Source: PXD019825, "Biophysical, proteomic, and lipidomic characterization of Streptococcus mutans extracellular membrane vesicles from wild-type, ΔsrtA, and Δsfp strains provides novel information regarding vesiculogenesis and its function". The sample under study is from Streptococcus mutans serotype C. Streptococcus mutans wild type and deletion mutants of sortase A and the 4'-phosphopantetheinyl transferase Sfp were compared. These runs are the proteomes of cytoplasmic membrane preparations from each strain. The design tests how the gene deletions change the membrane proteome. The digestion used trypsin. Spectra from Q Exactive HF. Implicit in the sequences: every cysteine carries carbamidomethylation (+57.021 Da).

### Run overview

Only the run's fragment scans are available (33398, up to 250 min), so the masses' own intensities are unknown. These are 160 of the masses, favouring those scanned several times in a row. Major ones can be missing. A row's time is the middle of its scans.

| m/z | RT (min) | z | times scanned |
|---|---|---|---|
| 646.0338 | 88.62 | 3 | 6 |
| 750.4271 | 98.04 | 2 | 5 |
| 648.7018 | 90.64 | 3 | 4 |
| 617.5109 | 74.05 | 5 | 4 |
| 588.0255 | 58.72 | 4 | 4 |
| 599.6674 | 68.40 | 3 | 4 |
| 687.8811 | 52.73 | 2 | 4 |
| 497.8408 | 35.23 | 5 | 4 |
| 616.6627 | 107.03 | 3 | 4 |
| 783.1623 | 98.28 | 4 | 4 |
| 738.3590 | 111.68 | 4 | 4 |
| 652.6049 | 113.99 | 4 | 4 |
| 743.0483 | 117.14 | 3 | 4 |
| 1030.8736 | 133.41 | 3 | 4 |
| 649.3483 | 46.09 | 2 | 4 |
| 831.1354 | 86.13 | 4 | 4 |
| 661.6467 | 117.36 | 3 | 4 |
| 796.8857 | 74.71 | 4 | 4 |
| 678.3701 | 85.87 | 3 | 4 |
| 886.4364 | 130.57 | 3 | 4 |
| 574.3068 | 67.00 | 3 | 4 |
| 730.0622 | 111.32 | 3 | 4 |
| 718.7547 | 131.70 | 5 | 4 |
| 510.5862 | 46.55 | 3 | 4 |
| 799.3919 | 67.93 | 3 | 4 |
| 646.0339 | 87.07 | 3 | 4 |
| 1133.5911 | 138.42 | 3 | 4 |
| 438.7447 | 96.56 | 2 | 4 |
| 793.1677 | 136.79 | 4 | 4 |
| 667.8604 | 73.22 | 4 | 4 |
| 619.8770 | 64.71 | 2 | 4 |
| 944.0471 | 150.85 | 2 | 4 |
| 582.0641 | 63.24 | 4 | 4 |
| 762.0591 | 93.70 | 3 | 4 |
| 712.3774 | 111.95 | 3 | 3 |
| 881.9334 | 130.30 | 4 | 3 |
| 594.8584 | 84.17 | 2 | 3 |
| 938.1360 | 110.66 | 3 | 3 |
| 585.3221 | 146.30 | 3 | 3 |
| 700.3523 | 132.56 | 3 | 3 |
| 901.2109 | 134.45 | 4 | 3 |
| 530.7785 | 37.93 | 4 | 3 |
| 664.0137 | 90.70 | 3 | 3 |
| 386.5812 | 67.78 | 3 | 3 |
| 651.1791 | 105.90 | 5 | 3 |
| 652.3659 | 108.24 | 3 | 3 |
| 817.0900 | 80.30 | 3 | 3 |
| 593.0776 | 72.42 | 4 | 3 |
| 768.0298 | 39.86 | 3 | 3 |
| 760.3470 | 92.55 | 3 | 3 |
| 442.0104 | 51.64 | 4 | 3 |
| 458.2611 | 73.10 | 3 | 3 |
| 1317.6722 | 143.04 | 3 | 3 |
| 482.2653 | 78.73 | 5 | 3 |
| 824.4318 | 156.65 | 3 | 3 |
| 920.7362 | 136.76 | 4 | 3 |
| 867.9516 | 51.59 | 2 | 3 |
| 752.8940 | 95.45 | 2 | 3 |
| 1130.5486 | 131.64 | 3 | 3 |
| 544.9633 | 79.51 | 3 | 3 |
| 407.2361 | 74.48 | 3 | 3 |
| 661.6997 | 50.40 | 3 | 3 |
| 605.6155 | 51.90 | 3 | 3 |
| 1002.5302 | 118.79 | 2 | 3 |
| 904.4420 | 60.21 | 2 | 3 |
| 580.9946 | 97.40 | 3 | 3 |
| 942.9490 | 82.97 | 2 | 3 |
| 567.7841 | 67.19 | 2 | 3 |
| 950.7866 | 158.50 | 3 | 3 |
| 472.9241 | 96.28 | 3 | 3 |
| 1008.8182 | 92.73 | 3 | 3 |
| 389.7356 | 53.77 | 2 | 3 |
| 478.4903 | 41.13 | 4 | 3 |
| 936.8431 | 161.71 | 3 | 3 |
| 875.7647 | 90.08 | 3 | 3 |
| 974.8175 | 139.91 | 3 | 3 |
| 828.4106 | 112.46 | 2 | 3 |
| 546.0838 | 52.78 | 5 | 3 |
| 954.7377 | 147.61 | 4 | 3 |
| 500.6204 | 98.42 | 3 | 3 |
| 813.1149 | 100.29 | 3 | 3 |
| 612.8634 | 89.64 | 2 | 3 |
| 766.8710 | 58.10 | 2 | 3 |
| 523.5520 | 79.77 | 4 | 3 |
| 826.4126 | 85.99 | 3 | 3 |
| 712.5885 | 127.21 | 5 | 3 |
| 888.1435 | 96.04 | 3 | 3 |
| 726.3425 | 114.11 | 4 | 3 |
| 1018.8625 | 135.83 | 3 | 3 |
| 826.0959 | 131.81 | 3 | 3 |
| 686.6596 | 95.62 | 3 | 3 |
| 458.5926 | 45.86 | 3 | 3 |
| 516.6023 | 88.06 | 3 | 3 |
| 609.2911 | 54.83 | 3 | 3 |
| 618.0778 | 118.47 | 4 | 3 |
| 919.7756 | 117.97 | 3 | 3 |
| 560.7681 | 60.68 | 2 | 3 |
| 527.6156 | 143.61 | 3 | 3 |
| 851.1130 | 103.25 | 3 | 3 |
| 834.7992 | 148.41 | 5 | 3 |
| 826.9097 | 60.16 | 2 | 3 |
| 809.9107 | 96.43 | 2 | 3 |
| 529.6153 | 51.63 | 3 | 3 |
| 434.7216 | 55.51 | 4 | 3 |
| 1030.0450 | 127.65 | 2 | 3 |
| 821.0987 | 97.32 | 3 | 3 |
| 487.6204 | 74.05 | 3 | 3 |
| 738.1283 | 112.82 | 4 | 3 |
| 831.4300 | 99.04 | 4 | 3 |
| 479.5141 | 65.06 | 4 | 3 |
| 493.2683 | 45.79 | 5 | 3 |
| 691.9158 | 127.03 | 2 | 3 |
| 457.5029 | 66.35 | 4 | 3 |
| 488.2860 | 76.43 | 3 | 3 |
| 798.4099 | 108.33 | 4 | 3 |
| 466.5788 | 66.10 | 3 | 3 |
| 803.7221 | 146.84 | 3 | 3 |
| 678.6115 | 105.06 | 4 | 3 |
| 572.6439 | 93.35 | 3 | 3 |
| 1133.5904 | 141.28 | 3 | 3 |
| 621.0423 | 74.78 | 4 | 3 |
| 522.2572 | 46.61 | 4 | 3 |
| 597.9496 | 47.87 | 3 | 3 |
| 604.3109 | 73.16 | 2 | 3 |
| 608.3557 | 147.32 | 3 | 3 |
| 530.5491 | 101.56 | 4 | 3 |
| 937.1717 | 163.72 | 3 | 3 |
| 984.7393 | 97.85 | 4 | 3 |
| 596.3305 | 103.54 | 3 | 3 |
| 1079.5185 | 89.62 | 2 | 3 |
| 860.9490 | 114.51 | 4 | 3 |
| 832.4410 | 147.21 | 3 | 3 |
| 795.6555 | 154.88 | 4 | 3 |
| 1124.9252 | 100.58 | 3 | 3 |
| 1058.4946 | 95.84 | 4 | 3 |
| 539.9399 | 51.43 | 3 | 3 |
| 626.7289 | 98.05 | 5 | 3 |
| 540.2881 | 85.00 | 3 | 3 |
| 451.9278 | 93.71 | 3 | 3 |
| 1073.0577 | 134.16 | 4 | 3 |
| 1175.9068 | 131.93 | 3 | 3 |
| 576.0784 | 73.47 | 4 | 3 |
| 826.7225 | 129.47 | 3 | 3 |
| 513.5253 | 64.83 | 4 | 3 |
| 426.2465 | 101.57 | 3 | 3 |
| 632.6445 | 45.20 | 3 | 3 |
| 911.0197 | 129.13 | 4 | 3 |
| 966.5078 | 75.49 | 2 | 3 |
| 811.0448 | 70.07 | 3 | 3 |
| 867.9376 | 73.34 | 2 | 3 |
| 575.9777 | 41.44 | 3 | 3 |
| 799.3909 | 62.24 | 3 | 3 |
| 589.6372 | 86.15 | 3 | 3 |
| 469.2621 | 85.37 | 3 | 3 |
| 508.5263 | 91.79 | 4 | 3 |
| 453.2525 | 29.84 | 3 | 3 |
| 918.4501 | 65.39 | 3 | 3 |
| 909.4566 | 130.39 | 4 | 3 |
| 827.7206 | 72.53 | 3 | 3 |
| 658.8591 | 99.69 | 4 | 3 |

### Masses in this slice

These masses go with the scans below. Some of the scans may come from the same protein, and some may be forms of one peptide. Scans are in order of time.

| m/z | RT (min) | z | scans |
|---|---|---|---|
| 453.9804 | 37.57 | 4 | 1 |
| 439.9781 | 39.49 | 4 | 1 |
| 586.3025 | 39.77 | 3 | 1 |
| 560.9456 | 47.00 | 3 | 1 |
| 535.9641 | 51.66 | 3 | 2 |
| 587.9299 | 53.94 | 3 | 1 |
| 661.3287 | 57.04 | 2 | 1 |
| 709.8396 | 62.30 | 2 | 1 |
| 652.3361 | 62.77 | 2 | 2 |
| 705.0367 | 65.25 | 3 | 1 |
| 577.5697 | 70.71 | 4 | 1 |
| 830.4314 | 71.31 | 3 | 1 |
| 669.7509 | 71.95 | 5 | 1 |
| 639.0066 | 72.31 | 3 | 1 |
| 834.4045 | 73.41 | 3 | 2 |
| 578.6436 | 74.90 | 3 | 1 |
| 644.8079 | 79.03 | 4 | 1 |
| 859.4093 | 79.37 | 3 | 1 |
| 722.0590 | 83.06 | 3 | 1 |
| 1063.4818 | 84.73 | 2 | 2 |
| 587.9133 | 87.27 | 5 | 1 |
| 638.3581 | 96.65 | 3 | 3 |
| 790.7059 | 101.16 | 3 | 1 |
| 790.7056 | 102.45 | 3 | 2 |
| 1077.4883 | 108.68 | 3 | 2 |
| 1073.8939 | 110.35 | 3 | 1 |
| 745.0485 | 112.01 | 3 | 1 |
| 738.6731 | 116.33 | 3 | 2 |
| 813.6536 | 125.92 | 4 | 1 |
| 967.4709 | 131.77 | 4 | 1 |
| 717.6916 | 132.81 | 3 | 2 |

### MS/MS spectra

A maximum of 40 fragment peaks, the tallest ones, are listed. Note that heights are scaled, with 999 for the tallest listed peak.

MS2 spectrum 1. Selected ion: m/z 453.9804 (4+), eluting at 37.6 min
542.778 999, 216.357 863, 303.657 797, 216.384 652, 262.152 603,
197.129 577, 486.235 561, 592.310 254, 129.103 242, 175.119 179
Candidate: ELGGLCVIGTERHESR
Probability: 0.90
Source protein: Protein translocase subunit SecA (secA, Q8DSF0)
Assigned peaks: 175.119 is y(1) +R, 262.152 is y(2) +S, 486.235 is y(8)^2, 542.778 is y(9)^2 +I, 592.310 is y(10)^2 +V

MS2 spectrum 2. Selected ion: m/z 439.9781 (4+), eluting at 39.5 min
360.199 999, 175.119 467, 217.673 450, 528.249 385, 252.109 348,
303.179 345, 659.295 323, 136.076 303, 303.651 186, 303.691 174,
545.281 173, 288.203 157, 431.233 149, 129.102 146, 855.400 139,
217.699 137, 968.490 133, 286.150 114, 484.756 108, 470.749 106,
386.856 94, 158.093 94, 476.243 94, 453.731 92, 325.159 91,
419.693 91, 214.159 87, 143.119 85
Candidate: NHFKEAQIIMNAGQR
Probability: 0.99
Source protein: Protein translocase subunit SecA (secA, Q8DSF0)
Assigned peaks: 175.119 is y(1) +R, 303.179 is y(2) +Q, 360.199 is y(3) +G, 431.233 is y(4) +A, 545.281 is y(5) +N, 252.109 is b(2) +NH, 855.400 is b(7), 968.490 is b(8) +I, 484.756 is b(8)^2, 158.093 is y(1)-NH3, 286.150 is y(2)-NH3, 528.249 is y(5)-NH3, 659.295 is y(6)-NH3, 419.693 is b(7)-NH3^2, 476.243 is b(8)-NH3^2

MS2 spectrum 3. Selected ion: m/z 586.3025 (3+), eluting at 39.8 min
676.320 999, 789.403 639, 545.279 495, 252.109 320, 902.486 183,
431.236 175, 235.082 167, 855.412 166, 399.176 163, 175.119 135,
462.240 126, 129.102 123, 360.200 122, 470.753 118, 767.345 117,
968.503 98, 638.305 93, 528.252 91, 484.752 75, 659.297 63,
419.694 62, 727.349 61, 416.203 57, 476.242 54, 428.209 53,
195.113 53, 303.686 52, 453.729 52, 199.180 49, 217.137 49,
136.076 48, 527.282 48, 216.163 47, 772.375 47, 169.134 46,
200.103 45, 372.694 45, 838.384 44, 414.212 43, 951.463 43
The same neutral mass as scan 2, at another charge and at about the same time. Shared peaks include that scan's b(2), b(7), b(8), b(8)^2, y(1), y(3), y(4) and y(5).
Candidate: NHFKEAQIIMNAGQR
Probability: 0.99
Source protein: Protein translocase subunit SecA (secA, Q8DSF0)
Assigned peaks: 175.119 is y(1) +R, 360.200 is y(3) +GQ, 431.236 is y(4) +A, 545.279 is y(5) +N, 676.320 is y(6) +M, 789.403 is y(7) +I, 902.486 is y(8) +I, 252.109 is b(2) +NH, 399.176 is b(3) +F, 727.349 is b(6) +KEA, 855.412 is b(7) +Q, 428.209 is b(7)^2, 968.503 is b(8) +I, 484.752 is b(8)^2, 414.212 is y(4)-NH3, 528.252 is y(5)-NH3, 659.297 is y(6)-NH3, 772.375 is y(7)-NH3, 235.082 is b(2)-NH3, 638.305 is b(5)-H2O, 838.384 is b(7)-NH3, 419.694 is b(7)-NH3^2, 951.463 is b(8)-NH3, 476.242 is b(8)-NH3^2, 200.103 is int(AQ)

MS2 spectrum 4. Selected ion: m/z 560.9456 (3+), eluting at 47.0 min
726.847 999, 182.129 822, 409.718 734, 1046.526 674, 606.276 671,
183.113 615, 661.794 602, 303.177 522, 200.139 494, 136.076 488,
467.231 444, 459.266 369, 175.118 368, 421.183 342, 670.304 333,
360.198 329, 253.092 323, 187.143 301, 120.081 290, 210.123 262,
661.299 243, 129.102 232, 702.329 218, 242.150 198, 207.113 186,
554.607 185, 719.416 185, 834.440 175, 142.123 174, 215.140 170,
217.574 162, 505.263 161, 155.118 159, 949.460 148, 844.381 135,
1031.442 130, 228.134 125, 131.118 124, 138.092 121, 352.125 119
Candidate: QVLQYDDVMREQR via the M+1 peak
Probability: 0.99
Source protein: Protein translocase subunit SecA (secA, Q8DSF0)
Assigned peaks: 175.118 is y(1) +R, 303.177 is y(2) +Q, 409.718 is y(6)^2, 467.231 is y(7)^2 +D, 606.276 is y(9)^2 +YD, 670.304 is y(10)^2 +Q, 726.847 is y(11)^2 +L, 228.134 is b(2) +QV, 702.329 is y(5)-NH3, 661.299 is y(10)-H2O^2, 661.794 is y(10)-NH3^2, 210.123 is b(2)-H2O, 844.381 is b(7)-H2O, 200.139 is a(2), 554.607 is p-H2O^3, 242.150 is int(LQ), 136.076 is imm. Y

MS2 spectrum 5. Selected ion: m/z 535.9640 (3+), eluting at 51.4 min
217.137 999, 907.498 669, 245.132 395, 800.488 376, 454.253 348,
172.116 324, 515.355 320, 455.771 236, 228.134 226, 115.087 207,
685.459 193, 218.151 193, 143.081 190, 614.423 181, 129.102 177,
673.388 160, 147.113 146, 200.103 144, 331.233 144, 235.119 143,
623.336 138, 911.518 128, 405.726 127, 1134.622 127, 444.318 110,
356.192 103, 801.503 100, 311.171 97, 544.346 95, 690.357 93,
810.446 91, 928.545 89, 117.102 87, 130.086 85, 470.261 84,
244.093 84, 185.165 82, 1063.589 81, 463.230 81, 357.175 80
Candidate: MLVQAGVPHEVLNAK
Probability: 0.99
Source protein: Protein translocase subunit SecA (secA, Q8DSF0)
Assigned peaks: 147.113 is y(1) +K, 218.151 is y(2) +A, 544.346 is y(5) +VLN, 673.388 is y(6) +E, 810.446 is y(7) +H, 405.726 is y(7)^2, 907.498 is y(8) +P, 454.253 is y(8)^2, 1063.589 is y(10) +GV, 1134.622 is y(11) +A, 245.132 is b(2) +ML, 129.102 is y(1)-H2O, 130.086 is y(1)-NH3, 623.336 is y(12)-NH3^2, 217.137 is a(2), 200.103 is int(QA), 228.134 is int(VQ), 235.119 is int(PH), 356.192 is int(VQAG), 463.230 is int(VPHE), 690.357 is int(PHEVLN)

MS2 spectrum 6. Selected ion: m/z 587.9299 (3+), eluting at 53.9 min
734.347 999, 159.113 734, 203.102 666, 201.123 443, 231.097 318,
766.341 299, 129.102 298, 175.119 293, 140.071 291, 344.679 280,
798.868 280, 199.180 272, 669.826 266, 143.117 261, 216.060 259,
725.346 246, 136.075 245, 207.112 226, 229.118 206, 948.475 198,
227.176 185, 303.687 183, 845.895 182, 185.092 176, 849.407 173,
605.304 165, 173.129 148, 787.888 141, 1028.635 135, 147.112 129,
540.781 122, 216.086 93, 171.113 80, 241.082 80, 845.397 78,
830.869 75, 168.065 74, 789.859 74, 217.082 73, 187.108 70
Candidate: TEEEEFREIYNM(ox)R
Probability: 0.90
Source protein: Protein translocase subunit SecA (secA, Q8DSF0)
Assigned peaks: 175.119 is y(1) +R, 766.341 is y(11)^2, 830.869 is y(12)^2 +E, 231.097 is b(2) +TE, 734.347 is y(11)-CH4SO^2, 798.868 is y(12)-CH4SO^2, 203.102 is a(2), 136.075 is imm. Y

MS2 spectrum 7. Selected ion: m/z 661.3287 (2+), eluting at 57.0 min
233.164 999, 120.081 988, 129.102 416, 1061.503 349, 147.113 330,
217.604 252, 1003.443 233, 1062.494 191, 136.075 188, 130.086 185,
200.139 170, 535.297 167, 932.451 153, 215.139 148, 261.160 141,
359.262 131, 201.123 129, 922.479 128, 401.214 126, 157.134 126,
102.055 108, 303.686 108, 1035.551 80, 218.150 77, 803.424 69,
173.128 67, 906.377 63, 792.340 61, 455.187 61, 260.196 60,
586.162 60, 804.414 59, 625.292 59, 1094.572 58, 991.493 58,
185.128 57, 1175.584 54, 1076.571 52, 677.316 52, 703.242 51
Candidate: FIEEDN(deam)DVVIK
Probability: 0.90
Source protein: Protein translocase subunit SecA (secA, Q8DSF0)
Assigned peaks: 147.113 is y(1) +K, 260.196 is y(2) +I, 359.262 is y(3) +V, 803.424 is y(7), 932.451 is y(8) +E, 1061.503 is y(9) +E, 261.160 is b(2) +FI, 129.102 is y(1)-H2O, 130.086 is y(1)-NH3, 233.164 is a(2), 102.055 is imm. E, 120.081 is imm. F

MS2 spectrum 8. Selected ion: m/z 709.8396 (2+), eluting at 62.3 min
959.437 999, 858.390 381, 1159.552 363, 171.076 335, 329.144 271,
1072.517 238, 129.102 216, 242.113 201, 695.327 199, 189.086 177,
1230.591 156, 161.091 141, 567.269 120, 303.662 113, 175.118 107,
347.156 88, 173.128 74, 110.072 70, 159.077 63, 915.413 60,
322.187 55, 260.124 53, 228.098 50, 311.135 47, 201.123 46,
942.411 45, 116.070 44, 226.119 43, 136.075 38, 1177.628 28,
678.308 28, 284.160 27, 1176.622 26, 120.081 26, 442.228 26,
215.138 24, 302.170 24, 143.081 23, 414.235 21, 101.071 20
Candidate: TSASITYQNMFR
Probability: 0.99
Source protein: Protein translocase subunit SecA (secA, Q8DSF0)
Assigned peaks: 175.118 is y(1) +R, 322.187 is y(2) +F, 567.269 is y(4) +NM, 695.327 is y(5) +Q, 858.390 is y(6) +Y, 959.437 is y(7) +T, 1072.517 is y(8) +I, 1159.552 is y(9) +S, 1230.591 is y(10) +A, 189.086 is b(2) +TS, 260.124 is b(3) +A, 347.156 is b(4) +S, 942.411 is y(7)-NH3, 171.076 is b(2)-H2O, 242.113 is b(3)-H2O, 329.144 is b(4)-H2O, 442.228 is b(5)-H2O, 161.091 is a(2), 159.077 is int(SA), 173.128 is int(SI-CO), 201.123 is int(SI), 215.138 is int(IT), 284.160 is int(SIT-H2O), 302.170 is int(SIT), 101.071 is imm. Q, 120.081 is imm. F, 136.075 is imm. Y

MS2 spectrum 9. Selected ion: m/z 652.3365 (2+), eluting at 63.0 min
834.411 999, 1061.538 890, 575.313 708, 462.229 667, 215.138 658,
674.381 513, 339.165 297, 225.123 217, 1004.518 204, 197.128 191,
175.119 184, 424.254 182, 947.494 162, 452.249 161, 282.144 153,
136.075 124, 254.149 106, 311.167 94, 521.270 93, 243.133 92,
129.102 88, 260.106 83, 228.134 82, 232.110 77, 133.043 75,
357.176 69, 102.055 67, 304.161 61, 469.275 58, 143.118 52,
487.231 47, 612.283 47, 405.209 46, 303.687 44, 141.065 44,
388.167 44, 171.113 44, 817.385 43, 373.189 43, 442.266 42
Candidate: ELGGLCVIGTER
Probability: 0.99
Source protein: Protein translocase subunit SecA (secA, Q8DSF0)
Assigned peaks: 175.119 is y(1) +R, 304.161 is y(2) +E, 405.209 is y(3) +T, 462.229 is y(4) +G, 575.313 is y(5) +I, 674.381 is y(6) +V, 834.411 is y(7) +C, 947.494 is y(8) +L, 1004.518 is y(9) +G, 1061.538 is y(10) +G, 243.133 is b(2) +EL, 357.176 is b(4) +GG, 817.385 is y(7)-NH3, 225.123 is b(2)-H2O, 282.144 is b(3)-H2O, 339.165 is b(4)-H2O, 452.249 is b(5)-H2O, 612.283 is b(6)-H2O, 102.055 is a(1), 215.138 is a(2), 143.118 is int(LG-CO), 171.113 is int(LG), 228.134 is int(LGG), 232.110 is int(CV-CO), 260.106 is int(CV), 373.189 is int(LCV), 388.167 is int(GGLC), 133.043 is imm. C(cam)

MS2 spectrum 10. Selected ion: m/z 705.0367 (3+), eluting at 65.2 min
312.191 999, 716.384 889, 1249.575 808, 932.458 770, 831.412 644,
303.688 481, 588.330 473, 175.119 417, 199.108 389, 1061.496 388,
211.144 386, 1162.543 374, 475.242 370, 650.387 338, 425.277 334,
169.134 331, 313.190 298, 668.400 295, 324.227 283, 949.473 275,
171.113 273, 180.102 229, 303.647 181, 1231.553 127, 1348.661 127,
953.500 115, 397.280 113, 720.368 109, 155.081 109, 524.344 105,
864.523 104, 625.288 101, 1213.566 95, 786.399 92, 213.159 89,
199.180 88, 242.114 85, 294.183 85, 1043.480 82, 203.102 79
Candidate: TPLIVSGPVSTETN(deam)QLYHR
Probability: 0.95
Source protein: Protein translocase subunit SecA (secA, Q8DSF0)
Assigned peaks: 175.119 is y(1) +R, 475.242 is y(3) +YH, 588.330 is y(4) +L, 716.384 is y(5) +Q, 831.412 is y(6) +N(deam), 932.458 is y(7) +T, 1061.496 is y(8) +E, 1162.543 is y(9) +T, 1249.575 is y(10) +S, 625.288 is y(10)^2, 1348.661 is y(11) +V, 199.108 is b(2) +TP, 312.191 is b(3) +L, 425.277 is b(4) +I, 524.344 is b(5) +V, 668.400 is b(7) +SG, 864.523 is b(9) +PV, 1043.480 is y(8)-H2O, 1231.553 is y(10)-H2O, 949.473 is y(17)-NH3^2, 294.183 is b(3)-H2O, 650.387 is b(7)-H2O, 171.113 is a(2), 397.280 is a(4), 155.081 is int(GP), 211.144 is int(PL), 213.159 is int(IV), 242.114 is int(SGP), 324.227 is int(PLI)

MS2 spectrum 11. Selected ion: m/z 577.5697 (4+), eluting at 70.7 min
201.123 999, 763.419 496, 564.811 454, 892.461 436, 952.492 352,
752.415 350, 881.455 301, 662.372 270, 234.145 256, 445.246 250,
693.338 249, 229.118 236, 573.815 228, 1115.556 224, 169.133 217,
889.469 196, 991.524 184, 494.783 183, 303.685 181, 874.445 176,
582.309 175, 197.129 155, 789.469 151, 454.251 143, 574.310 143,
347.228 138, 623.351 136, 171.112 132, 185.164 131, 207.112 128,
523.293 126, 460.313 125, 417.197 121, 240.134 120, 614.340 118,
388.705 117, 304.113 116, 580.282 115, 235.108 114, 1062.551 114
Candidate: HEKGQPVLVGTVAVETSDLISK
Probability: 0.99
Source protein: Protein translocase subunit SecA (secA, Q8DSF0)
Assigned peaks: 234.145 is y(2) +SK, 347.228 is y(3) +I, 460.313 is y(4) +L, 662.372 is y(6) +SD, 763.419 is y(7) +T, 892.461 is y(8) +E, 991.524 is y(9) +V, 580.282 is b(5), 388.705 is b(7)^2 +PV, 445.246 is b(8)^2 +L, 494.783 is b(9)^2 +V, 523.293 is b(10)^2 +G, 573.815 is b(11)^2 +T, 623.351 is b(12)^2 +V, 874.445 is y(8)-H2O, 564.811 is b(11)-H2O^2, 614.340 is b(12)-H2O^2, 169.133 is int(PV-CO), 171.112 is int(VA), 197.129 is int(PV), 201.123 is int(TV), 229.118 is int(VE), 304.113 is int(TSD), 417.197 is int(VETS)

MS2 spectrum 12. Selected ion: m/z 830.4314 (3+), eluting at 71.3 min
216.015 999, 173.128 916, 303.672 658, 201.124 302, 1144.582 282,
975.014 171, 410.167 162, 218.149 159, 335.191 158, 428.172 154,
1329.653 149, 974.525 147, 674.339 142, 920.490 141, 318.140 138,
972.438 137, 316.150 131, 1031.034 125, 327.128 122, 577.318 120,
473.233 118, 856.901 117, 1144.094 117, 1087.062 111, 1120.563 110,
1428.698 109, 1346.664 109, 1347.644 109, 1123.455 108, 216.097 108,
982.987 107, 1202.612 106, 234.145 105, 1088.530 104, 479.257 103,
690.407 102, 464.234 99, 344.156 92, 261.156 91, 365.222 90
Candidate: TVDSHSQ(deam)LDRKESLDAILNFAK via the M+1 peak
Probability: 0.75
Other contenders: TVDSHSQLDRKESLDAILNFAK via the M+2 peak, 0.05
Source protein: Protein translocase subunit SecA (secA, Q8DSF0)
Assigned peaks for the leading candidate: 218.149 is y(2) +AK, 365.222 is y(3) +F, 479.257 is y(4) +N, 975.014 is y(17)^2, 1087.062 is y(19)^2 +SH, 1144.582 is y(20)^2 +D, 201.124 is b(2) +TV, 316.150 is b(3) +D, 856.901 is b(15)^2, 173.128 is a(2)

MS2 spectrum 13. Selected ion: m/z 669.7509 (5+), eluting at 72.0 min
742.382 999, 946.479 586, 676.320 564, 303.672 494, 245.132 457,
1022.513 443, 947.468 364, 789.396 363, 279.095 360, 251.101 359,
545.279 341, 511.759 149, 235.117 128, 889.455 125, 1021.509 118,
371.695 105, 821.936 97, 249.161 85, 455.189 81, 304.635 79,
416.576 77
Candidate: MLVQAGVPHEVLN(deam)AKNHFKEAQIIMNAGQR
Probability: 0.25
Other contenders: MLVQAGVPHEVLNAKN(deam)HFKEAQIIMNAGQR, 0.20; MLVQ(deam)AGVPHEVLNAKNHFKEAQIIMNAGQR, 0.05
Source protein: Protein translocase subunit SecA (secA, Q8DSF0), if the peptide is right
Assigned peaks for the leading candidate: 545.279 is y(5), 676.320 is y(6) +M, 789.396 is y(7) +I, 821.936 is y(14)^2, 245.132 is b(2) +ML

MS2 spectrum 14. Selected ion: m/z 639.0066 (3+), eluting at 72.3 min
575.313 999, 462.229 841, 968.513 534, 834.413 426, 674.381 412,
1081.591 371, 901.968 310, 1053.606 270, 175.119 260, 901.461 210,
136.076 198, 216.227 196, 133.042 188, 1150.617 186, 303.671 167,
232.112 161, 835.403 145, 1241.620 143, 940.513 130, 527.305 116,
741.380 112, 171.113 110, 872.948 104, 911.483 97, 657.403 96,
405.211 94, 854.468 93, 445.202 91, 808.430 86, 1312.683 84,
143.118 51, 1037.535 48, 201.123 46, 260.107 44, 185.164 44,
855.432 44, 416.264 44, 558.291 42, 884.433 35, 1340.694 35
Compared with scan 9, this peptide measures about 611.34 Da heavier. Recurring here: that scan's y(1), y(3), y(4), y(5), y(6) and y(7). Moved by the same mass: that scan's b(2) to 854.468 (b(8) here), b(4) to 968.513 (b(10) here).
Candidate: LGEGVRELGGLCVIGTER
Probability: 0.99
Source protein: Protein translocase subunit SecA (secA, Q8DSF0)
Assigned peaks: 175.119 is y(1) +R, 405.211 is y(3) +TE, 462.229 is y(4) +G, 575.313 is y(5) +I, 674.381 is y(6) +V, 834.413 is y(7) +C, 808.430 is y(15)^2, 872.948 is y(16)^2 +E, 901.461 is y(17)^2 +G, 171.113 is b(2) +LG, 741.380 is b(7), 854.468 is b(8) +L, 911.483 is b(9) +G, 968.513 is b(10) +G, 1081.591 is b(11) +L, 1241.620 is b(12) +C, 1340.694 is b(13) +V, 445.202 is y(4)-NH3, 558.291 is y(5)-NH3, 143.118 is a(2), 940.513 is a(10), 1053.606 is a(11), 232.112 is int(CV-CO), 260.107 is int(CV), 133.042 is imm. C(cam), 901.968 is y(17)^2 13C

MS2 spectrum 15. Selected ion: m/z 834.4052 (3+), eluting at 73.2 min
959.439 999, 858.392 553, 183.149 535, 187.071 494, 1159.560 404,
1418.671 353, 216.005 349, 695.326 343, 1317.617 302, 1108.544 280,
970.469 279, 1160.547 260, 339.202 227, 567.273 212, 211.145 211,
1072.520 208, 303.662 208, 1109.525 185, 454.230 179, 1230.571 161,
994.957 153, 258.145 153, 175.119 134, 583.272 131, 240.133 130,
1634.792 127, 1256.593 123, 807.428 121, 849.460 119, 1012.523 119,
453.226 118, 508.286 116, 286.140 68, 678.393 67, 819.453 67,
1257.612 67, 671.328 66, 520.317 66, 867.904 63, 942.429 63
Relative to scan 8, this peptide measures about 1082.53 Da heavier. Shared peaks include that scan's y(1), y(4), y(5), y(6), y(7), y(8), y(9) and y(10).
Candidate: EGVPIQDESKTSASITYQNMFR
Probability: 0.99
Source protein: Protein translocase subunit SecA (secA, Q8DSF0)
Assigned peaks: 175.119 is y(1) +R, 453.226 is y(3) +MF, 567.273 is y(4) +N, 695.326 is y(5) +Q, 858.392 is y(6) +Y, 959.439 is y(7) +T, 1072.520 is y(8) +I, 1159.560 is y(9) +S, 1230.571 is y(10) +A, 1317.617 is y(11) +S, 1418.671 is y(12) +T, 1108.544 is y(19)^2, 187.071 is b(2) +EG, 286.140 is b(3) +V, 942.429 is y(7)-NH3, 994.957 is y(17)-NH3^2, 258.145 is a(3), 183.149 is int(PI-CO), 211.145 is int(PI), 339.202 is int(PIQ), 454.230 is int(PIQD), 583.272 is int(PIQDE)

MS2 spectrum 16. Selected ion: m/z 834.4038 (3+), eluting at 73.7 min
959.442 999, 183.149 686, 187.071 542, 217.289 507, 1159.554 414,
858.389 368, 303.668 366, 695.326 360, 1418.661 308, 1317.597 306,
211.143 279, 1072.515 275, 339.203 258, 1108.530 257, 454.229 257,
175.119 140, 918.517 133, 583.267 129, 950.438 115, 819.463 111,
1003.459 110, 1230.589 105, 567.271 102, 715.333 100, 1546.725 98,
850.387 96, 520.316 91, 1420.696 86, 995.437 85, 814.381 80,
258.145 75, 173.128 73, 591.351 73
The same precursor as scan 15. Shared peaks include that scan's y(5), y(6), y(7), y(8), y(9), y(10), y(12) and y(19)^2.
Candidate: EGVPIQDESKTSASITYQNMFR
Probability: 0.99
Source protein: Protein translocase subunit SecA (secA, Q8DSF0)
Assigned peaks: 175.119 is y(1) +R, 567.271 is y(4) +NMF, 695.326 is y(5) +Q, 858.389 is y(6) +Y, 959.442 is y(7) +T, 1072.515 is y(8) +I, 1159.554 is y(9) +S, 1230.589 is y(10) +A, 1418.661 is y(12) +TS, 1003.459 is y(17)^2, 1108.530 is y(19)^2 +PI, 187.071 is b(2) +EG, 715.333 is b(14)^2, 850.387 is b(8)-H2O, 258.145 is a(3), 183.149 is int(PI-CO), 211.143 is int(PI), 339.203 is int(PIQ), 454.229 is int(PIQD), 583.267 is int(PIQDE)

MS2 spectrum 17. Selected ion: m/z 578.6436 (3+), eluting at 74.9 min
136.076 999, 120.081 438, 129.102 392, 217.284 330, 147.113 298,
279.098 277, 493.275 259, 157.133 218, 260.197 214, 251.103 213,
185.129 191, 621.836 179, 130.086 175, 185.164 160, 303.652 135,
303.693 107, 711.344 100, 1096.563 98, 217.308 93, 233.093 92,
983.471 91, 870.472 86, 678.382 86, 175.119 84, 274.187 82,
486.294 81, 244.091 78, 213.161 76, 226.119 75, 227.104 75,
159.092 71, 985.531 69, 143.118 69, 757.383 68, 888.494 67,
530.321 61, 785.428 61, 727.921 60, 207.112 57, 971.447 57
Candidate: YDVITAERDLAPEIK via the M+1 peak
Probability: 0.99
Source protein: Protein translocase subunit SecA (secA, Q8DSF0)
Assigned peaks: 147.113 is y(1) +K, 260.197 is y(2) +I, 486.294 is y(4) +PE, 621.836 is y(11)^2, 678.382 is y(12)^2 +I, 727.921 is y(13)^2 +V, 279.098 is b(2) +YD, 129.102 is y(1)-H2O, 130.086 is y(1)-NH3, 251.103 is a(2), 157.133 is int(LA-CO), 185.129 is int(LA), 185.164 is int(VI-CO), 213.161 is int(VI), 227.104 is int(PE), 136.076 is imm. Y

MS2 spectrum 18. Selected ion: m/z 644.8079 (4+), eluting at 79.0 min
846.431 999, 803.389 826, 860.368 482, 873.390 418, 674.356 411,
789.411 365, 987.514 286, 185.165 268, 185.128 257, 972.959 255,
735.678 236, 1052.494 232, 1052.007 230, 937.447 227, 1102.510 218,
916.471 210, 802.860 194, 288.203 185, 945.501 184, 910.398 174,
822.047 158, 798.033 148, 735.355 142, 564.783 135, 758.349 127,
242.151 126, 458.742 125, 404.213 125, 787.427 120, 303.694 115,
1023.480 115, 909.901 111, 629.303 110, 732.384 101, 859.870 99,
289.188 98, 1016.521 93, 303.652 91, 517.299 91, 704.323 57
Candidate: LAGMTGTAKTEEEEFREIYNMR
Probability: 0.99
Source protein: Protein translocase subunit SecA (secA, Q8DSF0)
Assigned peaks: 564.783 is y(8)^2, 629.303 is y(9)^2 +E, 758.349 is y(11)^2 +EE, 873.390 is y(13)^2 +TE, 937.447 is y(14)^2 +K, 972.959 is y(15)^2 +A, 1023.480 is y(16)^2 +T, 1052.007 is y(17)^2 +G, 1102.510 is y(18)^2 +T, 735.355 is y(18)^3, 798.033 is y(20)^3 +GM, 185.128 is b(2) +LA, 242.151 is b(3) +G
Another precursor seems to contribute: DFKPDTVIAVGGGSALDAAK, charge 3, m/z 644.67; its peaks: 289.188 is y(3), 404.213 is y(4), 517.299 is y(5), 704.323 is b(6), 732.384 is y(8), 789.411 is y(9), 803.389 is b(7), 846.431 is y(10), 916.471 is b(8), 945.501 is y(11), 987.514 is b(9)

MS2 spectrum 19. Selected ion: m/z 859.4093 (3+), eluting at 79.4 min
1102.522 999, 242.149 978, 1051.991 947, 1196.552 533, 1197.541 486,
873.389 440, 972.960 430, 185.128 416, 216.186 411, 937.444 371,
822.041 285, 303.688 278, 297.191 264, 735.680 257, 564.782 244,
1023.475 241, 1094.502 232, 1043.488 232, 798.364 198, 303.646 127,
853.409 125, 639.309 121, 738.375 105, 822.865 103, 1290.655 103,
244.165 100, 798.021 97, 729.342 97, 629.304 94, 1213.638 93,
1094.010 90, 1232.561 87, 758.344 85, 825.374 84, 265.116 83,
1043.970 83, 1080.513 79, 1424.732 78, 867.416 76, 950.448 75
The same neutral mass as scan 18, in a different charge state and at about the same time. Recurring here: that scan's y(9)^2, y(11)^2, y(13)^2, y(14)^2, y(15)^2, y(16)^2, y(17)^2 and y(18)^2.
Candidate: LAGMTGTAKTEEEEFREIYNMR
Probability: 0.99
Source protein: Protein translocase subunit SecA (secA, Q8DSF0)
Assigned peaks: 564.782 is y(8)^2, 629.304 is y(9)^2 +E, 758.344 is y(11)^2 +EE, 822.865 is y(12)^2 +E, 873.389 is y(13)^2 +T, 937.444 is y(14)^2 +K, 972.960 is y(15)^2 +A, 1023.475 is y(16)^2 +T, 1051.991 is y(17)^2 +G, 1102.522 is y(18)^2 +T, 1196.552 is y(20)^2 +GM, 185.128 is b(2) +LA, 242.149 is b(3) +G, 798.364 is b(15)^2, 1043.488 is y(17)-NH3^2, 1094.010 is y(18)-NH3^2, 867.416 is b(16)-H2O^2, 853.409 is p-H2O^3

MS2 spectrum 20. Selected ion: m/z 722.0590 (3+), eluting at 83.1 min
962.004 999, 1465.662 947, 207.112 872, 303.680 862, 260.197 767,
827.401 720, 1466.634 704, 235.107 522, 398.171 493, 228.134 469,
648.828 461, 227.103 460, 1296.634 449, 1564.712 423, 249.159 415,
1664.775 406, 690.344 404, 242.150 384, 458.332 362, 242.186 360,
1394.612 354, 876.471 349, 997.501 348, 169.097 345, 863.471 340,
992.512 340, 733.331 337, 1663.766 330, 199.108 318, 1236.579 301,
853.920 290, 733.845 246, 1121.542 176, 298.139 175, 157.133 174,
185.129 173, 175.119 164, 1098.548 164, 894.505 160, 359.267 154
Candidate: IKAFLDRFIEEDNDVVIK
Probability: 0.60
Source protein: Protein translocase subunit SecA (secA, Q8DSF0), if the peptide is right
Assigned peaks: 260.197 is y(2) +IK, 359.267 is y(3) +V, 458.332 is y(4) +V, 962.004 is y(16)^2, 242.186 is b(2) +IK, 853.920 is b(14)^2
Another precursor seems to contribute: SFYILDEPTTGLHTDDIAR, charge 3, m/z 722.02; its peaks: 175.119 is y(1), 235.107 is b(2), 398.171 is b(3), 690.344 is y(6), 827.401 is y(7), 997.501 is y(9), 1098.548 is y(10)

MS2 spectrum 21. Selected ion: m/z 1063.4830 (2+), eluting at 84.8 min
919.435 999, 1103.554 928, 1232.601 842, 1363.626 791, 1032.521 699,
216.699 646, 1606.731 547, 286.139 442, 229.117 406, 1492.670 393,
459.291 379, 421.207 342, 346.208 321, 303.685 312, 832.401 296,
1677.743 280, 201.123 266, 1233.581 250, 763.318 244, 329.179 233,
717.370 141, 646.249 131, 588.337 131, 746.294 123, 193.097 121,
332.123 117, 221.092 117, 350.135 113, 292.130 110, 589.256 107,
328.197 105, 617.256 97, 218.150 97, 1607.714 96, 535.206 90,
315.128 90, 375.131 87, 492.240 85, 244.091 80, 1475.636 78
Candidate: VEGYANEMEALSDEELQAK
Probability: 0.99
Source protein: Protein translocase subunit SecA (secA, Q8DSF0)
Assigned peaks: 218.150 is y(2) +AK, 346.208 is y(3) +Q, 459.291 is y(4) +L, 588.337 is y(5) +E, 717.370 is y(6) +E, 832.401 is y(7) +D, 919.435 is y(8) +S, 1032.521 is y(9) +L, 1103.554 is y(10) +A, 1232.601 is y(11) +E, 1363.626 is y(12) +M, 1492.670 is y(13) +E, 1606.731 is y(14) +N, 1677.743 is y(15) +A, 229.117 is b(2) +VE, 286.139 is b(3) +G, 763.318 is b(7), 328.197 is y(3)-H2O, 329.179 is y(3)-NH3, 1475.636 is y(13)-NH3, 617.256 is b(6)-NH3, 746.294 is b(7)-NH3, 201.123 is a(2), 193.097 is int(GY-CO), 221.092 is int(GY), 244.091 is int(NE), 292.130 is int(GYA), 315.128 is int(ANE), 332.123 is int(EGY-H2O), 350.135 is int(EGY), 375.131 is int(NEM)

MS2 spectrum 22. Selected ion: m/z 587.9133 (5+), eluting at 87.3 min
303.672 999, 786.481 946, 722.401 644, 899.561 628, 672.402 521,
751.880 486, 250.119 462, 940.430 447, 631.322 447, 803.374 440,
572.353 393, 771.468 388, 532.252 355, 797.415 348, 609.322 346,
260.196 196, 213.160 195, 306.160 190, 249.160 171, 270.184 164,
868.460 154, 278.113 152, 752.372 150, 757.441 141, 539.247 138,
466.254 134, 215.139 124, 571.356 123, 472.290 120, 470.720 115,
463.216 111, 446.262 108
Candidate: VLGLYPYRVQIMGGVVLHHGDVPEMR
Probability: 0.90
Source protein: Protein translocase subunit SecA (secA, Q8DSF0)
Assigned peaks: 306.160 is y(2) +MR, 532.252 is y(4) +PE, 631.322 is y(5) +V, 803.374 is y(7) +GD, 940.430 is y(8) +H, 470.720 is y(8)^2, 539.247 is y(9)^2 +H, 751.880 is y(14)^2, 797.415 is y(21)^3, 213.160 is b(2) +VL, 270.184 is b(3) +G, 757.441 is int(PYRVQI)

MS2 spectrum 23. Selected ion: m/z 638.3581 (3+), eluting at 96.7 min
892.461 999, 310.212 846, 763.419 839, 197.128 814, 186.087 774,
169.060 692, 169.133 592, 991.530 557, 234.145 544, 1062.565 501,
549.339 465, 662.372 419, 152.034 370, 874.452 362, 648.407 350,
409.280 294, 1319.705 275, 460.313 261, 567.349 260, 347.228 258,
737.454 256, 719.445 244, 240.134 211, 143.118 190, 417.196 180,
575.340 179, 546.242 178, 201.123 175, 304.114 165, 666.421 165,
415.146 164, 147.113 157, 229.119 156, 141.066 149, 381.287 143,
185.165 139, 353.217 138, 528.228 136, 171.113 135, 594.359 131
Compared with scan 11, this peptide measures about 394.20 Da lighter. Shared peaks include scan 11's y(2), y(3), y(4), y(6), y(7), y(8) and y(9). Moved by the same mass: scan 11's b(5) to 186.087 (b(2) here).
Candidate: GQPVLVGTVAVETSDLISK
Probability: 0.99
Source protein: Protein translocase subunit SecA (secA, Q8DSF0)
Assigned peaks: 147.113 is y(1) +K, 234.145 is y(2) +S, 347.228 is y(3) +I, 460.313 is y(4) +L, 575.340 is y(5) +D, 662.372 is y(6) +S, 763.419 is y(7) +T, 892.461 is y(8) +E, 991.530 is y(9) +V, 1062.565 is y(10) +A, 1319.705 is y(13) +GTV, 186.087 is b(2) +GQ, 594.359 is b(6), 874.452 is y(8)-H2O, 169.060 is b(2)-NH3, 143.118 is int(VA-CO), 169.133 is int(PV-CO), 171.113 is int(VA), 197.128 is int(PV), 201.123 is int(TV), 229.119 is int(VE), 304.114 is int(TSD), 310.212 is int(PVL), 409.280 is int(PVLV), 417.196 is int(VETS), 567.349 is int(PVLVGT)

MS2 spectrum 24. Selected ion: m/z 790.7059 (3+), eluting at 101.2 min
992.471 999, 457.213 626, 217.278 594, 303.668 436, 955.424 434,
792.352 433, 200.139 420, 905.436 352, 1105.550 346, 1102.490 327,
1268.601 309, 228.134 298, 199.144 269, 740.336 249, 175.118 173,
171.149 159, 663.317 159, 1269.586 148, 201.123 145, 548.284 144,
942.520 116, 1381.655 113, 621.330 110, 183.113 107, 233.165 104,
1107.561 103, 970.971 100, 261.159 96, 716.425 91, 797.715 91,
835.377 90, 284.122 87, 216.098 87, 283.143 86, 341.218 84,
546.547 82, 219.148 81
Candidate: RQGDPGESQFYLSLEDELMR
Probability: 0.99
Source protein: Protein translocase subunit SecA (secA, Q8DSF0)
Assigned peaks: 175.118 is y(1) +R, 548.284 is y(4) +ELM, 663.317 is y(5) +D, 792.352 is y(6) +E, 905.436 is y(7) +L, 992.471 is y(8) +S, 1105.550 is y(9) +L, 1268.601 is y(10) +Y, 457.213 is b(4), 740.336 is b(7) +PGE, 955.424 is b(9) +SQ, 1102.490 is b(10) +F, 183.113 is int(LS-H2O), 201.123 is int(LS), 216.098 is int(SQ), 284.122 is int(PGE)

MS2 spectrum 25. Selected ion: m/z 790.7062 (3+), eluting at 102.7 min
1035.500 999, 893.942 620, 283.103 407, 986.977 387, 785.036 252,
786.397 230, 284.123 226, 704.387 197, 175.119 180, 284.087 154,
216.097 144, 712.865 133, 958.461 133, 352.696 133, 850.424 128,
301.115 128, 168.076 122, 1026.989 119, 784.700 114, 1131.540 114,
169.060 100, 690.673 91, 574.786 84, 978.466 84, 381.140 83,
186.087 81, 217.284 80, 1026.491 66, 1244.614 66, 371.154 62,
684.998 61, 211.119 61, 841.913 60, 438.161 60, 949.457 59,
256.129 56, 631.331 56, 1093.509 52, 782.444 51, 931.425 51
Candidate: QGDPGESQFYLSLEDELMRR
Probability: 0.99
Source protein: Protein translocase subunit SecA (secA, Q8DSF0)
Assigned peaks: 175.119 is y(1) +R, 704.387 is y(5), 352.696 is y(5)^2, 574.786 is y(9)^2, 631.331 is y(10)^2 +L, 712.865 is y(11)^2 +Y, 786.397 is y(12)^2 +F, 850.424 is y(13)^2 +Q, 893.942 is y(14)^2 +S, 958.461 is y(15)^2 +E, 986.977 is y(16)^2 +G, 1035.500 is y(17)^2 +P, 690.673 is y(17)^3, 186.087 is b(2) +QG, 301.115 is b(3) +D, 931.425 is y(7)-NH3, 1131.540 is y(9)-NH3, 1244.614 is y(10)-NH3, 841.913 is y(13)-NH3^2, 949.457 is y(15)-H2O^2, 978.466 is y(16)-NH3^2, 1026.491 is y(17)-H2O^2, 1026.989 is y(17)-NH3^2, 168.076 is b(2)-H2O, 169.060 is b(2)-NH3, 283.103 is b(3)-H2O, 284.087 is b(3)-NH3, 381.140 is b(4)-NH3, 438.161 is b(5)-NH3, 784.700 is p-H2O^3, 785.036 is p-NH3^3, 216.097 is int(SQ), 284.123 is int(PGE), 371.154 is int(PGES)

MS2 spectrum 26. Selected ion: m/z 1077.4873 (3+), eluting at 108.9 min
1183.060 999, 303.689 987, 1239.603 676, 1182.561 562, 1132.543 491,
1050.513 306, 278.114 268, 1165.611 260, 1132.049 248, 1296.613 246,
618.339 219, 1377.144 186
Candidate: EAYNCDITYSTNAEIGFDYLRDNMVVR via the M+1 peak
Probability: 0.20
Other contenders: EAYNCDITYSTN(deam)AEIGFDYLRDNMVVR, 0.10; EAYN(deam)CDITYSTNAEIGFDYLRDNMVVR, 0.05
Source protein: Protein translocase subunit SecA (secA, Q8DSF0), if the peptide is right
Assigned peaks for the leading candidate: 618.339 is y(5), 1165.611 is y(9), 1050.513 is y(18)^2, 1132.049 is y(19)^2 +Y, 1182.561 is y(20)^2 +T, 1296.613 is y(22)^2 +DI, 1132.543 is y(19)^2 13C, 1183.060 is y(20)^2 13C

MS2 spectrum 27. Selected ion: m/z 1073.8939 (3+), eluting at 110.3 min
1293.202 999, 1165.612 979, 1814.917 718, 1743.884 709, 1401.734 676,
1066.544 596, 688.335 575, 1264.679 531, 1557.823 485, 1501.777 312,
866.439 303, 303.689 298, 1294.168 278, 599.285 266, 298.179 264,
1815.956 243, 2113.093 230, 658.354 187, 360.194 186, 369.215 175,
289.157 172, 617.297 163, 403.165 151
Candidate: TLTATM(ox)PVYLNALAGEGVHVVTVNEYLATR
Probability: 0.90
Source protein: Protein translocase subunit SecA (secA, Q8DSF0)
Assigned peaks: 866.439 is y(7), 1066.544 is y(9) +TV, 1165.612 is y(10) +V, 1264.679 is y(11) +V, 1401.734 is y(12) +H, 1557.823 is y(14) +GV, 1743.884 is y(16) +GE, 1814.917 is y(17) +A, 2113.093 is y(20) +NAL, 298.179 is b(3)-H2O, 369.215 is b(4)-H2O, 617.297 is b(6)-H2O, 658.354 is int(PVYLNA)

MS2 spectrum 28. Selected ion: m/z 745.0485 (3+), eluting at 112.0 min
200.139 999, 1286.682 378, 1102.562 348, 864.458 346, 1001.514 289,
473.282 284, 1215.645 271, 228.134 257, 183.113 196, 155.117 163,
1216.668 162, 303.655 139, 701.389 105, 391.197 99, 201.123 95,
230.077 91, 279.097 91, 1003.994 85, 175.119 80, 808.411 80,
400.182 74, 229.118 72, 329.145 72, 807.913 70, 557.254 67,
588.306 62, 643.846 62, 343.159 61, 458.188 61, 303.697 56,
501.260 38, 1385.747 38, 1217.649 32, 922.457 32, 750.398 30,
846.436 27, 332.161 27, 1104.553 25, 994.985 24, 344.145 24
Candidate: NLYDIDNVALTHYIDNALR
Probability: 0.99
Source protein: Protein translocase subunit SecA (secA, Q8DSF0)
Assigned peaks: 175.119 is y(1) +R, 473.282 is y(4) +NAL, 588.306 is y(5) +D, 701.389 is y(6) +I, 864.458 is y(7) +Y, 1001.514 is y(8) +H, 501.260 is y(8)^2, 1102.562 is y(9) +T, 1215.645 is y(10) +L, 1286.682 is y(11) +A, 643.846 is y(11)^2, 1385.747 is y(12) +V, 750.398 is y(13)^2 +N, 807.913 is y(14)^2 +D, 228.134 is b(2) +NL, 391.197 is b(3) +Y, 846.436 is y(7)-H2O, 994.985 is y(17)-NH3^2, 200.139 is a(2), 201.123 is int(DI-CO), 229.118 is int(DI), 230.077 is int(DN), 279.097 is int(YD), 329.145 is int(DNV), 343.159 is int(IDN), 344.145 is int(DID), 400.182 is int(DNVA), 458.188 is int(DIDN), 808.411 is y(14)^2 13C

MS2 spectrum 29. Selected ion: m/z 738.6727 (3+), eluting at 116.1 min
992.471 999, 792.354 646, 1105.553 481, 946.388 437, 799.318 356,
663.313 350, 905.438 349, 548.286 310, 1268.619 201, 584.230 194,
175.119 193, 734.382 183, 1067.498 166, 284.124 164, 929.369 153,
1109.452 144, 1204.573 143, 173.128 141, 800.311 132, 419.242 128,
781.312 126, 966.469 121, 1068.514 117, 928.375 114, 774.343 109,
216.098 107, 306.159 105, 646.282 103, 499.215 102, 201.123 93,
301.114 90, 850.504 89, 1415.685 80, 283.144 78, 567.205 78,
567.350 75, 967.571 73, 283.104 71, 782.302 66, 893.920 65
Against scan 24, this peptide measures about 156.10 Da lighter. Recurring here: scan 24's y(1), y(4), y(5), y(6), y(7), y(8), y(9) and y(10). Moved by the same mass: that scan's b(4) to 301.114 (b(3) here), b(7) to 584.230 (b(6) here), b(9) to 799.318 (b(8) here), b(10) to 946.388 (b(9) here).
Candidate: QGDPGESQFYLSLEDELMR
Probability: 0.99
Source protein: Protein translocase subunit SecA (secA, Q8DSF0)
Assigned peaks: 175.119 is y(1) +R, 306.159 is y(2) +M, 419.242 is y(3) +L, 548.286 is y(4) +E, 663.313 is y(5) +D, 792.354 is y(6) +E, 905.438 is y(7) +L, 992.471 is y(8) +S, 1105.553 is y(9) +L, 1268.619 is y(10) +Y, 1415.685 is y(11) +F, 301.114 is b(3) +QGD, 584.230 is b(6) +PGE, 799.318 is b(8) +SQ, 946.388 is b(9) +F, 1109.452 is b(10) +Y, 646.282 is y(5)-NH3, 774.343 is y(6)-H2O, 283.104 is b(3)-H2O, 567.205 is b(6)-NH3, 781.312 is b(8)-H2O, 928.375 is b(9)-H2O, 929.369 is b(9)-NH3, 173.128 is int(LS-CO), 201.123 is int(LS), 216.098 is int(SQ), 284.124 is int(PGE), 499.215 is int(PGESQ)
Another precursor seems to contribute: KILPDITSVVVFDTAFHTTMPEVAYR, charge 4, m/z 738.38; its peaks: 567.350 is b(5), 734.382 is y(6), 966.469 is y(8), 1204.573 is y(10)

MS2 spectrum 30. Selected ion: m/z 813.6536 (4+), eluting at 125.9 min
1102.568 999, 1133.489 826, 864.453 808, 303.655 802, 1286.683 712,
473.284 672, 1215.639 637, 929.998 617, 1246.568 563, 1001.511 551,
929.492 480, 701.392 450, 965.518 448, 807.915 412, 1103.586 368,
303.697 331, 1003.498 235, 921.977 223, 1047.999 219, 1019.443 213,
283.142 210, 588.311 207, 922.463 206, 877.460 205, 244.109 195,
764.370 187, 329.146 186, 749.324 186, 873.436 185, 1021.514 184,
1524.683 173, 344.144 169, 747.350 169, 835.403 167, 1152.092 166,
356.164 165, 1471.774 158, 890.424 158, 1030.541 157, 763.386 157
Against scan 28, the neutral mass is about 1018.46 Da heavier. The peaks in common include scan 28's y(5), y(6), y(7), y(8), y(9), y(10), y(11) and y(14)^2.
Candidate: AEEYFHLENLYDIDNVALTHYIDNALR
Probability: 0.90
Source protein: Protein translocase subunit SecA (secA, Q8DSF0)
Assigned peaks: 473.284 is y(4), 588.311 is y(5) +D, 701.392 is y(6) +I, 864.453 is y(7) +Y, 1001.511 is y(8) +H, 1102.568 is y(9) +T, 1215.639 is y(10) +L, 1286.683 is y(11) +A, 807.915 is y(14)^2 +DNV, 921.977 is y(16)^2 +DI, 1003.498 is y(17)^2 +Y, 1019.443 is b(8), 1133.489 is b(9) +N, 1246.568 is b(10) +L, 1524.683 is b(12) +YD, 329.146 is int(DNV), 344.144 is int(DID)

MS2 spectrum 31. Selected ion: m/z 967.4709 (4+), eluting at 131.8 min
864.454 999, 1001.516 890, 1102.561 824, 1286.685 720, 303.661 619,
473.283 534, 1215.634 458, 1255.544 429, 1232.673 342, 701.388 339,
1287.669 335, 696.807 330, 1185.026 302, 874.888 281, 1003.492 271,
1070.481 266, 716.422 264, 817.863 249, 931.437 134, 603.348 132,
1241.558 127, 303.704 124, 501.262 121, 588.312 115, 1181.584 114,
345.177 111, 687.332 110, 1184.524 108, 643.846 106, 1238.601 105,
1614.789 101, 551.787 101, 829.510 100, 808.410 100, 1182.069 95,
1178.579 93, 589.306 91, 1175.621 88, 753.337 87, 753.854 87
Compared with scan 30, this peptide measures about 615.27 Da heavier. Shared peaks include that scan's y(5), y(6), y(7), y(8), y(9), y(10), y(11) and y(17)^2.
Candidate: DSGIDKAEEYFHLENLYDIDNVALTHYIDNALR
Probability: 0.99
Source protein: Protein translocase subunit SecA (secA, Q8DSF0)
Assigned peaks: 473.283 is y(4), 588.312 is y(5) +D, 701.388 is y(6) +I, 864.454 is y(7) +Y, 1001.516 is y(8) +H, 501.262 is y(8)^2, 1102.561 is y(9) +T, 551.787 is y(9)^2, 1215.634 is y(10) +L, 1286.685 is y(11) +A, 643.846 is y(11)^2, 1003.492 is y(17)^2, 1181.584 is y(20)^2 +ENL, 687.332 is b(7), 1255.544 is b(11), 696.807 is b(12)^2 +H, 753.337 is b(13)^2 +L, 817.863 is b(14)^2 +E, 874.888 is b(15)^2 +N, 931.437 is b(16)^2 +L, 1070.481 is b(18)^2 +YD, 1184.524 is b(20)^2 +ID, 1241.558 is b(21)^2 +N

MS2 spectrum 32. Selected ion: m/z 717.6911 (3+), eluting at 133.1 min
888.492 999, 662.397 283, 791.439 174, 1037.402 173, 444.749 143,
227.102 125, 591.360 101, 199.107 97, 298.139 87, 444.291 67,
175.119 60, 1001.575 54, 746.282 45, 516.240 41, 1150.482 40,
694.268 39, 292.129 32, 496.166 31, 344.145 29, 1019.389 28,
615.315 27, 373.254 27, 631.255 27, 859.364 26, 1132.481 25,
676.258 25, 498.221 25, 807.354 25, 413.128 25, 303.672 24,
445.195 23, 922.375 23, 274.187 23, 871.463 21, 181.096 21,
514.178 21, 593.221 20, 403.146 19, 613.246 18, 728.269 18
Candidate: YQN(deam)GETLDDLLPEAFAVVR
Probability: 0.95
Source protein: Protein translocase subunit SecA (secA, Q8DSF0)
Assigned peaks: 175.119 is y(1) +R, 274.187 is y(2) +V, 373.254 is y(3) +V, 444.291 is y(4) +A, 591.360 is y(5) +F, 662.397 is y(6) +A, 791.439 is y(7) +E, 888.492 is y(8) +P, 444.749 is y(8)^2, 1001.575 is y(9) +L, 292.129 is b(2) +YQ, 593.221 is b(5) +N(deam)GE, 694.268 is b(6) +T, 807.354 is b(7) +L, 922.375 is b(8) +D, 1037.402 is b(9) +D, 1150.482 is b(10) +L, 871.463 is y(8)-NH3, 676.258 is b(6)-H2O, 1019.389 is b(9)-H2O, 1132.481 is b(10)-H2O, 199.107 is int(PE-CO), 227.102 is int(PE), 298.139 is int(PEA), 344.145 is int(LDD), 403.146 is int(N(deam)GET), 445.195 is int(TLDD), 516.240 is int(PEAFA), 615.315 is int(PEAFAV)

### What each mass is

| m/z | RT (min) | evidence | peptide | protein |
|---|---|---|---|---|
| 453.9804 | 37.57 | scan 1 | ELGGLCVIGTERHESR | secA |
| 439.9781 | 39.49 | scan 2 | NHFKEAQIIMNAGQR | secA |
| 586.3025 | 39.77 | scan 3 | NHFKEAQIIMNAGQR | secA |
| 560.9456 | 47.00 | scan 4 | QVLQYDDVMREQR via the M+1 peak | secA |
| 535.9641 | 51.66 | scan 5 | MLVQAGVPHEVLNAK | secA |
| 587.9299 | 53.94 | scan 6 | TEEEEFREIYNM(ox)R | secA |
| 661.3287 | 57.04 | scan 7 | FIEEDN(deam)DVVIK | secA |
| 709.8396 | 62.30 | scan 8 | TSASITYQNMFR | secA |
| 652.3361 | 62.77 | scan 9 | ELGGLCVIGTER | secA |
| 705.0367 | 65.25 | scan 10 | TPLIVSGPVSTETN(deam)QLYHR | secA |
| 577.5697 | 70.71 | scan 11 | HEKGQPVLVGTVAVETSDLISK | secA |
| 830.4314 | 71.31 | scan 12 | TVDSHSQ(deam)LDRKESLDAILNFAK via the M+1 peak (uncertain) | secA |
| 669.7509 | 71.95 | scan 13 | MLVQAGVPHEVLN(deam)AKNHFKEAQIIMNAGQR (only a guess) | secA, if the peptide is right |
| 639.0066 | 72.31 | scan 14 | LGEGVRELGGLCVIGTER | secA |
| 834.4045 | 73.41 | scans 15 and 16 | EGVPIQDESKTSASITYQNMFR | secA |
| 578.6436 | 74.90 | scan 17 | YDVITAERDLAPEIK via the M+1 peak | secA |
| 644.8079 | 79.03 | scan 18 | LAGMTGTAKTEEEEFREIYNMR | secA |
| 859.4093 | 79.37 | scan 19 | LAGMTGTAKTEEEEFREIYNMR | secA |
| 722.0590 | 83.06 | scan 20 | IKAFLDRFIEEDNDVVIK (uncertain) | secA, if the peptide is right |
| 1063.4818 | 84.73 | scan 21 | VEGYANEMEALSDEELQAK | secA |
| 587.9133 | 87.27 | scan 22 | VLGLYPYRVQIMGGVVLHHGDVPEMR | secA |
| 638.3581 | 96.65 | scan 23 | GQPVLVGTVAVETSDLISK | secA |
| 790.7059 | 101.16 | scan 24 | RQGDPGESQFYLSLEDELMR | secA |
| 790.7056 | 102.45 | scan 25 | QGDPGESQFYLSLEDELMRR | secA |
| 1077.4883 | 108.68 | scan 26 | EAYNCDITYSTNAEIGFDYLRDNMVVR via the M+1 peak (only a guess) | secA, if the peptide is right |
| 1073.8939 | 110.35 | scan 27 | TLTATM(ox)PVYLNALAGEGVHVVTVNEYLATR | secA |
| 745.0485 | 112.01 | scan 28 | NLYDIDNVALTHYIDNALR | secA |
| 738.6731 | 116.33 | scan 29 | QGDPGESQFYLSLEDELMR | secA |
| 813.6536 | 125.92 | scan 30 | AEEYFHLENLYDIDNVALTHYIDNALR | secA |
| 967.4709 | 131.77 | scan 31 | DSGIDKAEEYFHLENLYDIDNVALTHYIDNALR | secA |
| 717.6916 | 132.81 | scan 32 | YQN(deam)GETLDDLLPEAFAVVR | secA |

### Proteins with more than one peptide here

- Scans 1, 2, 3, 4, 5, 6, 7, 8, 9, 10, 11, 12, 14, 15, 16, 17, 18, 19, 21, 22, 23, 24, 25, 27, 28, 29, 30, 31 and 32: 26 peptides of Protein translocase subunit SecA (secA, Q8DSF0). These scans cover residues 26-44, 52-70, 76-101, 107-136, 219-237, 263-295, 342-363, 368-389, 427-478, 496-517, 529-549, 562-572, 597-609, 617-631 and 641-662 of its 839 residues. Scans 13, 20 and 26 may belong here too.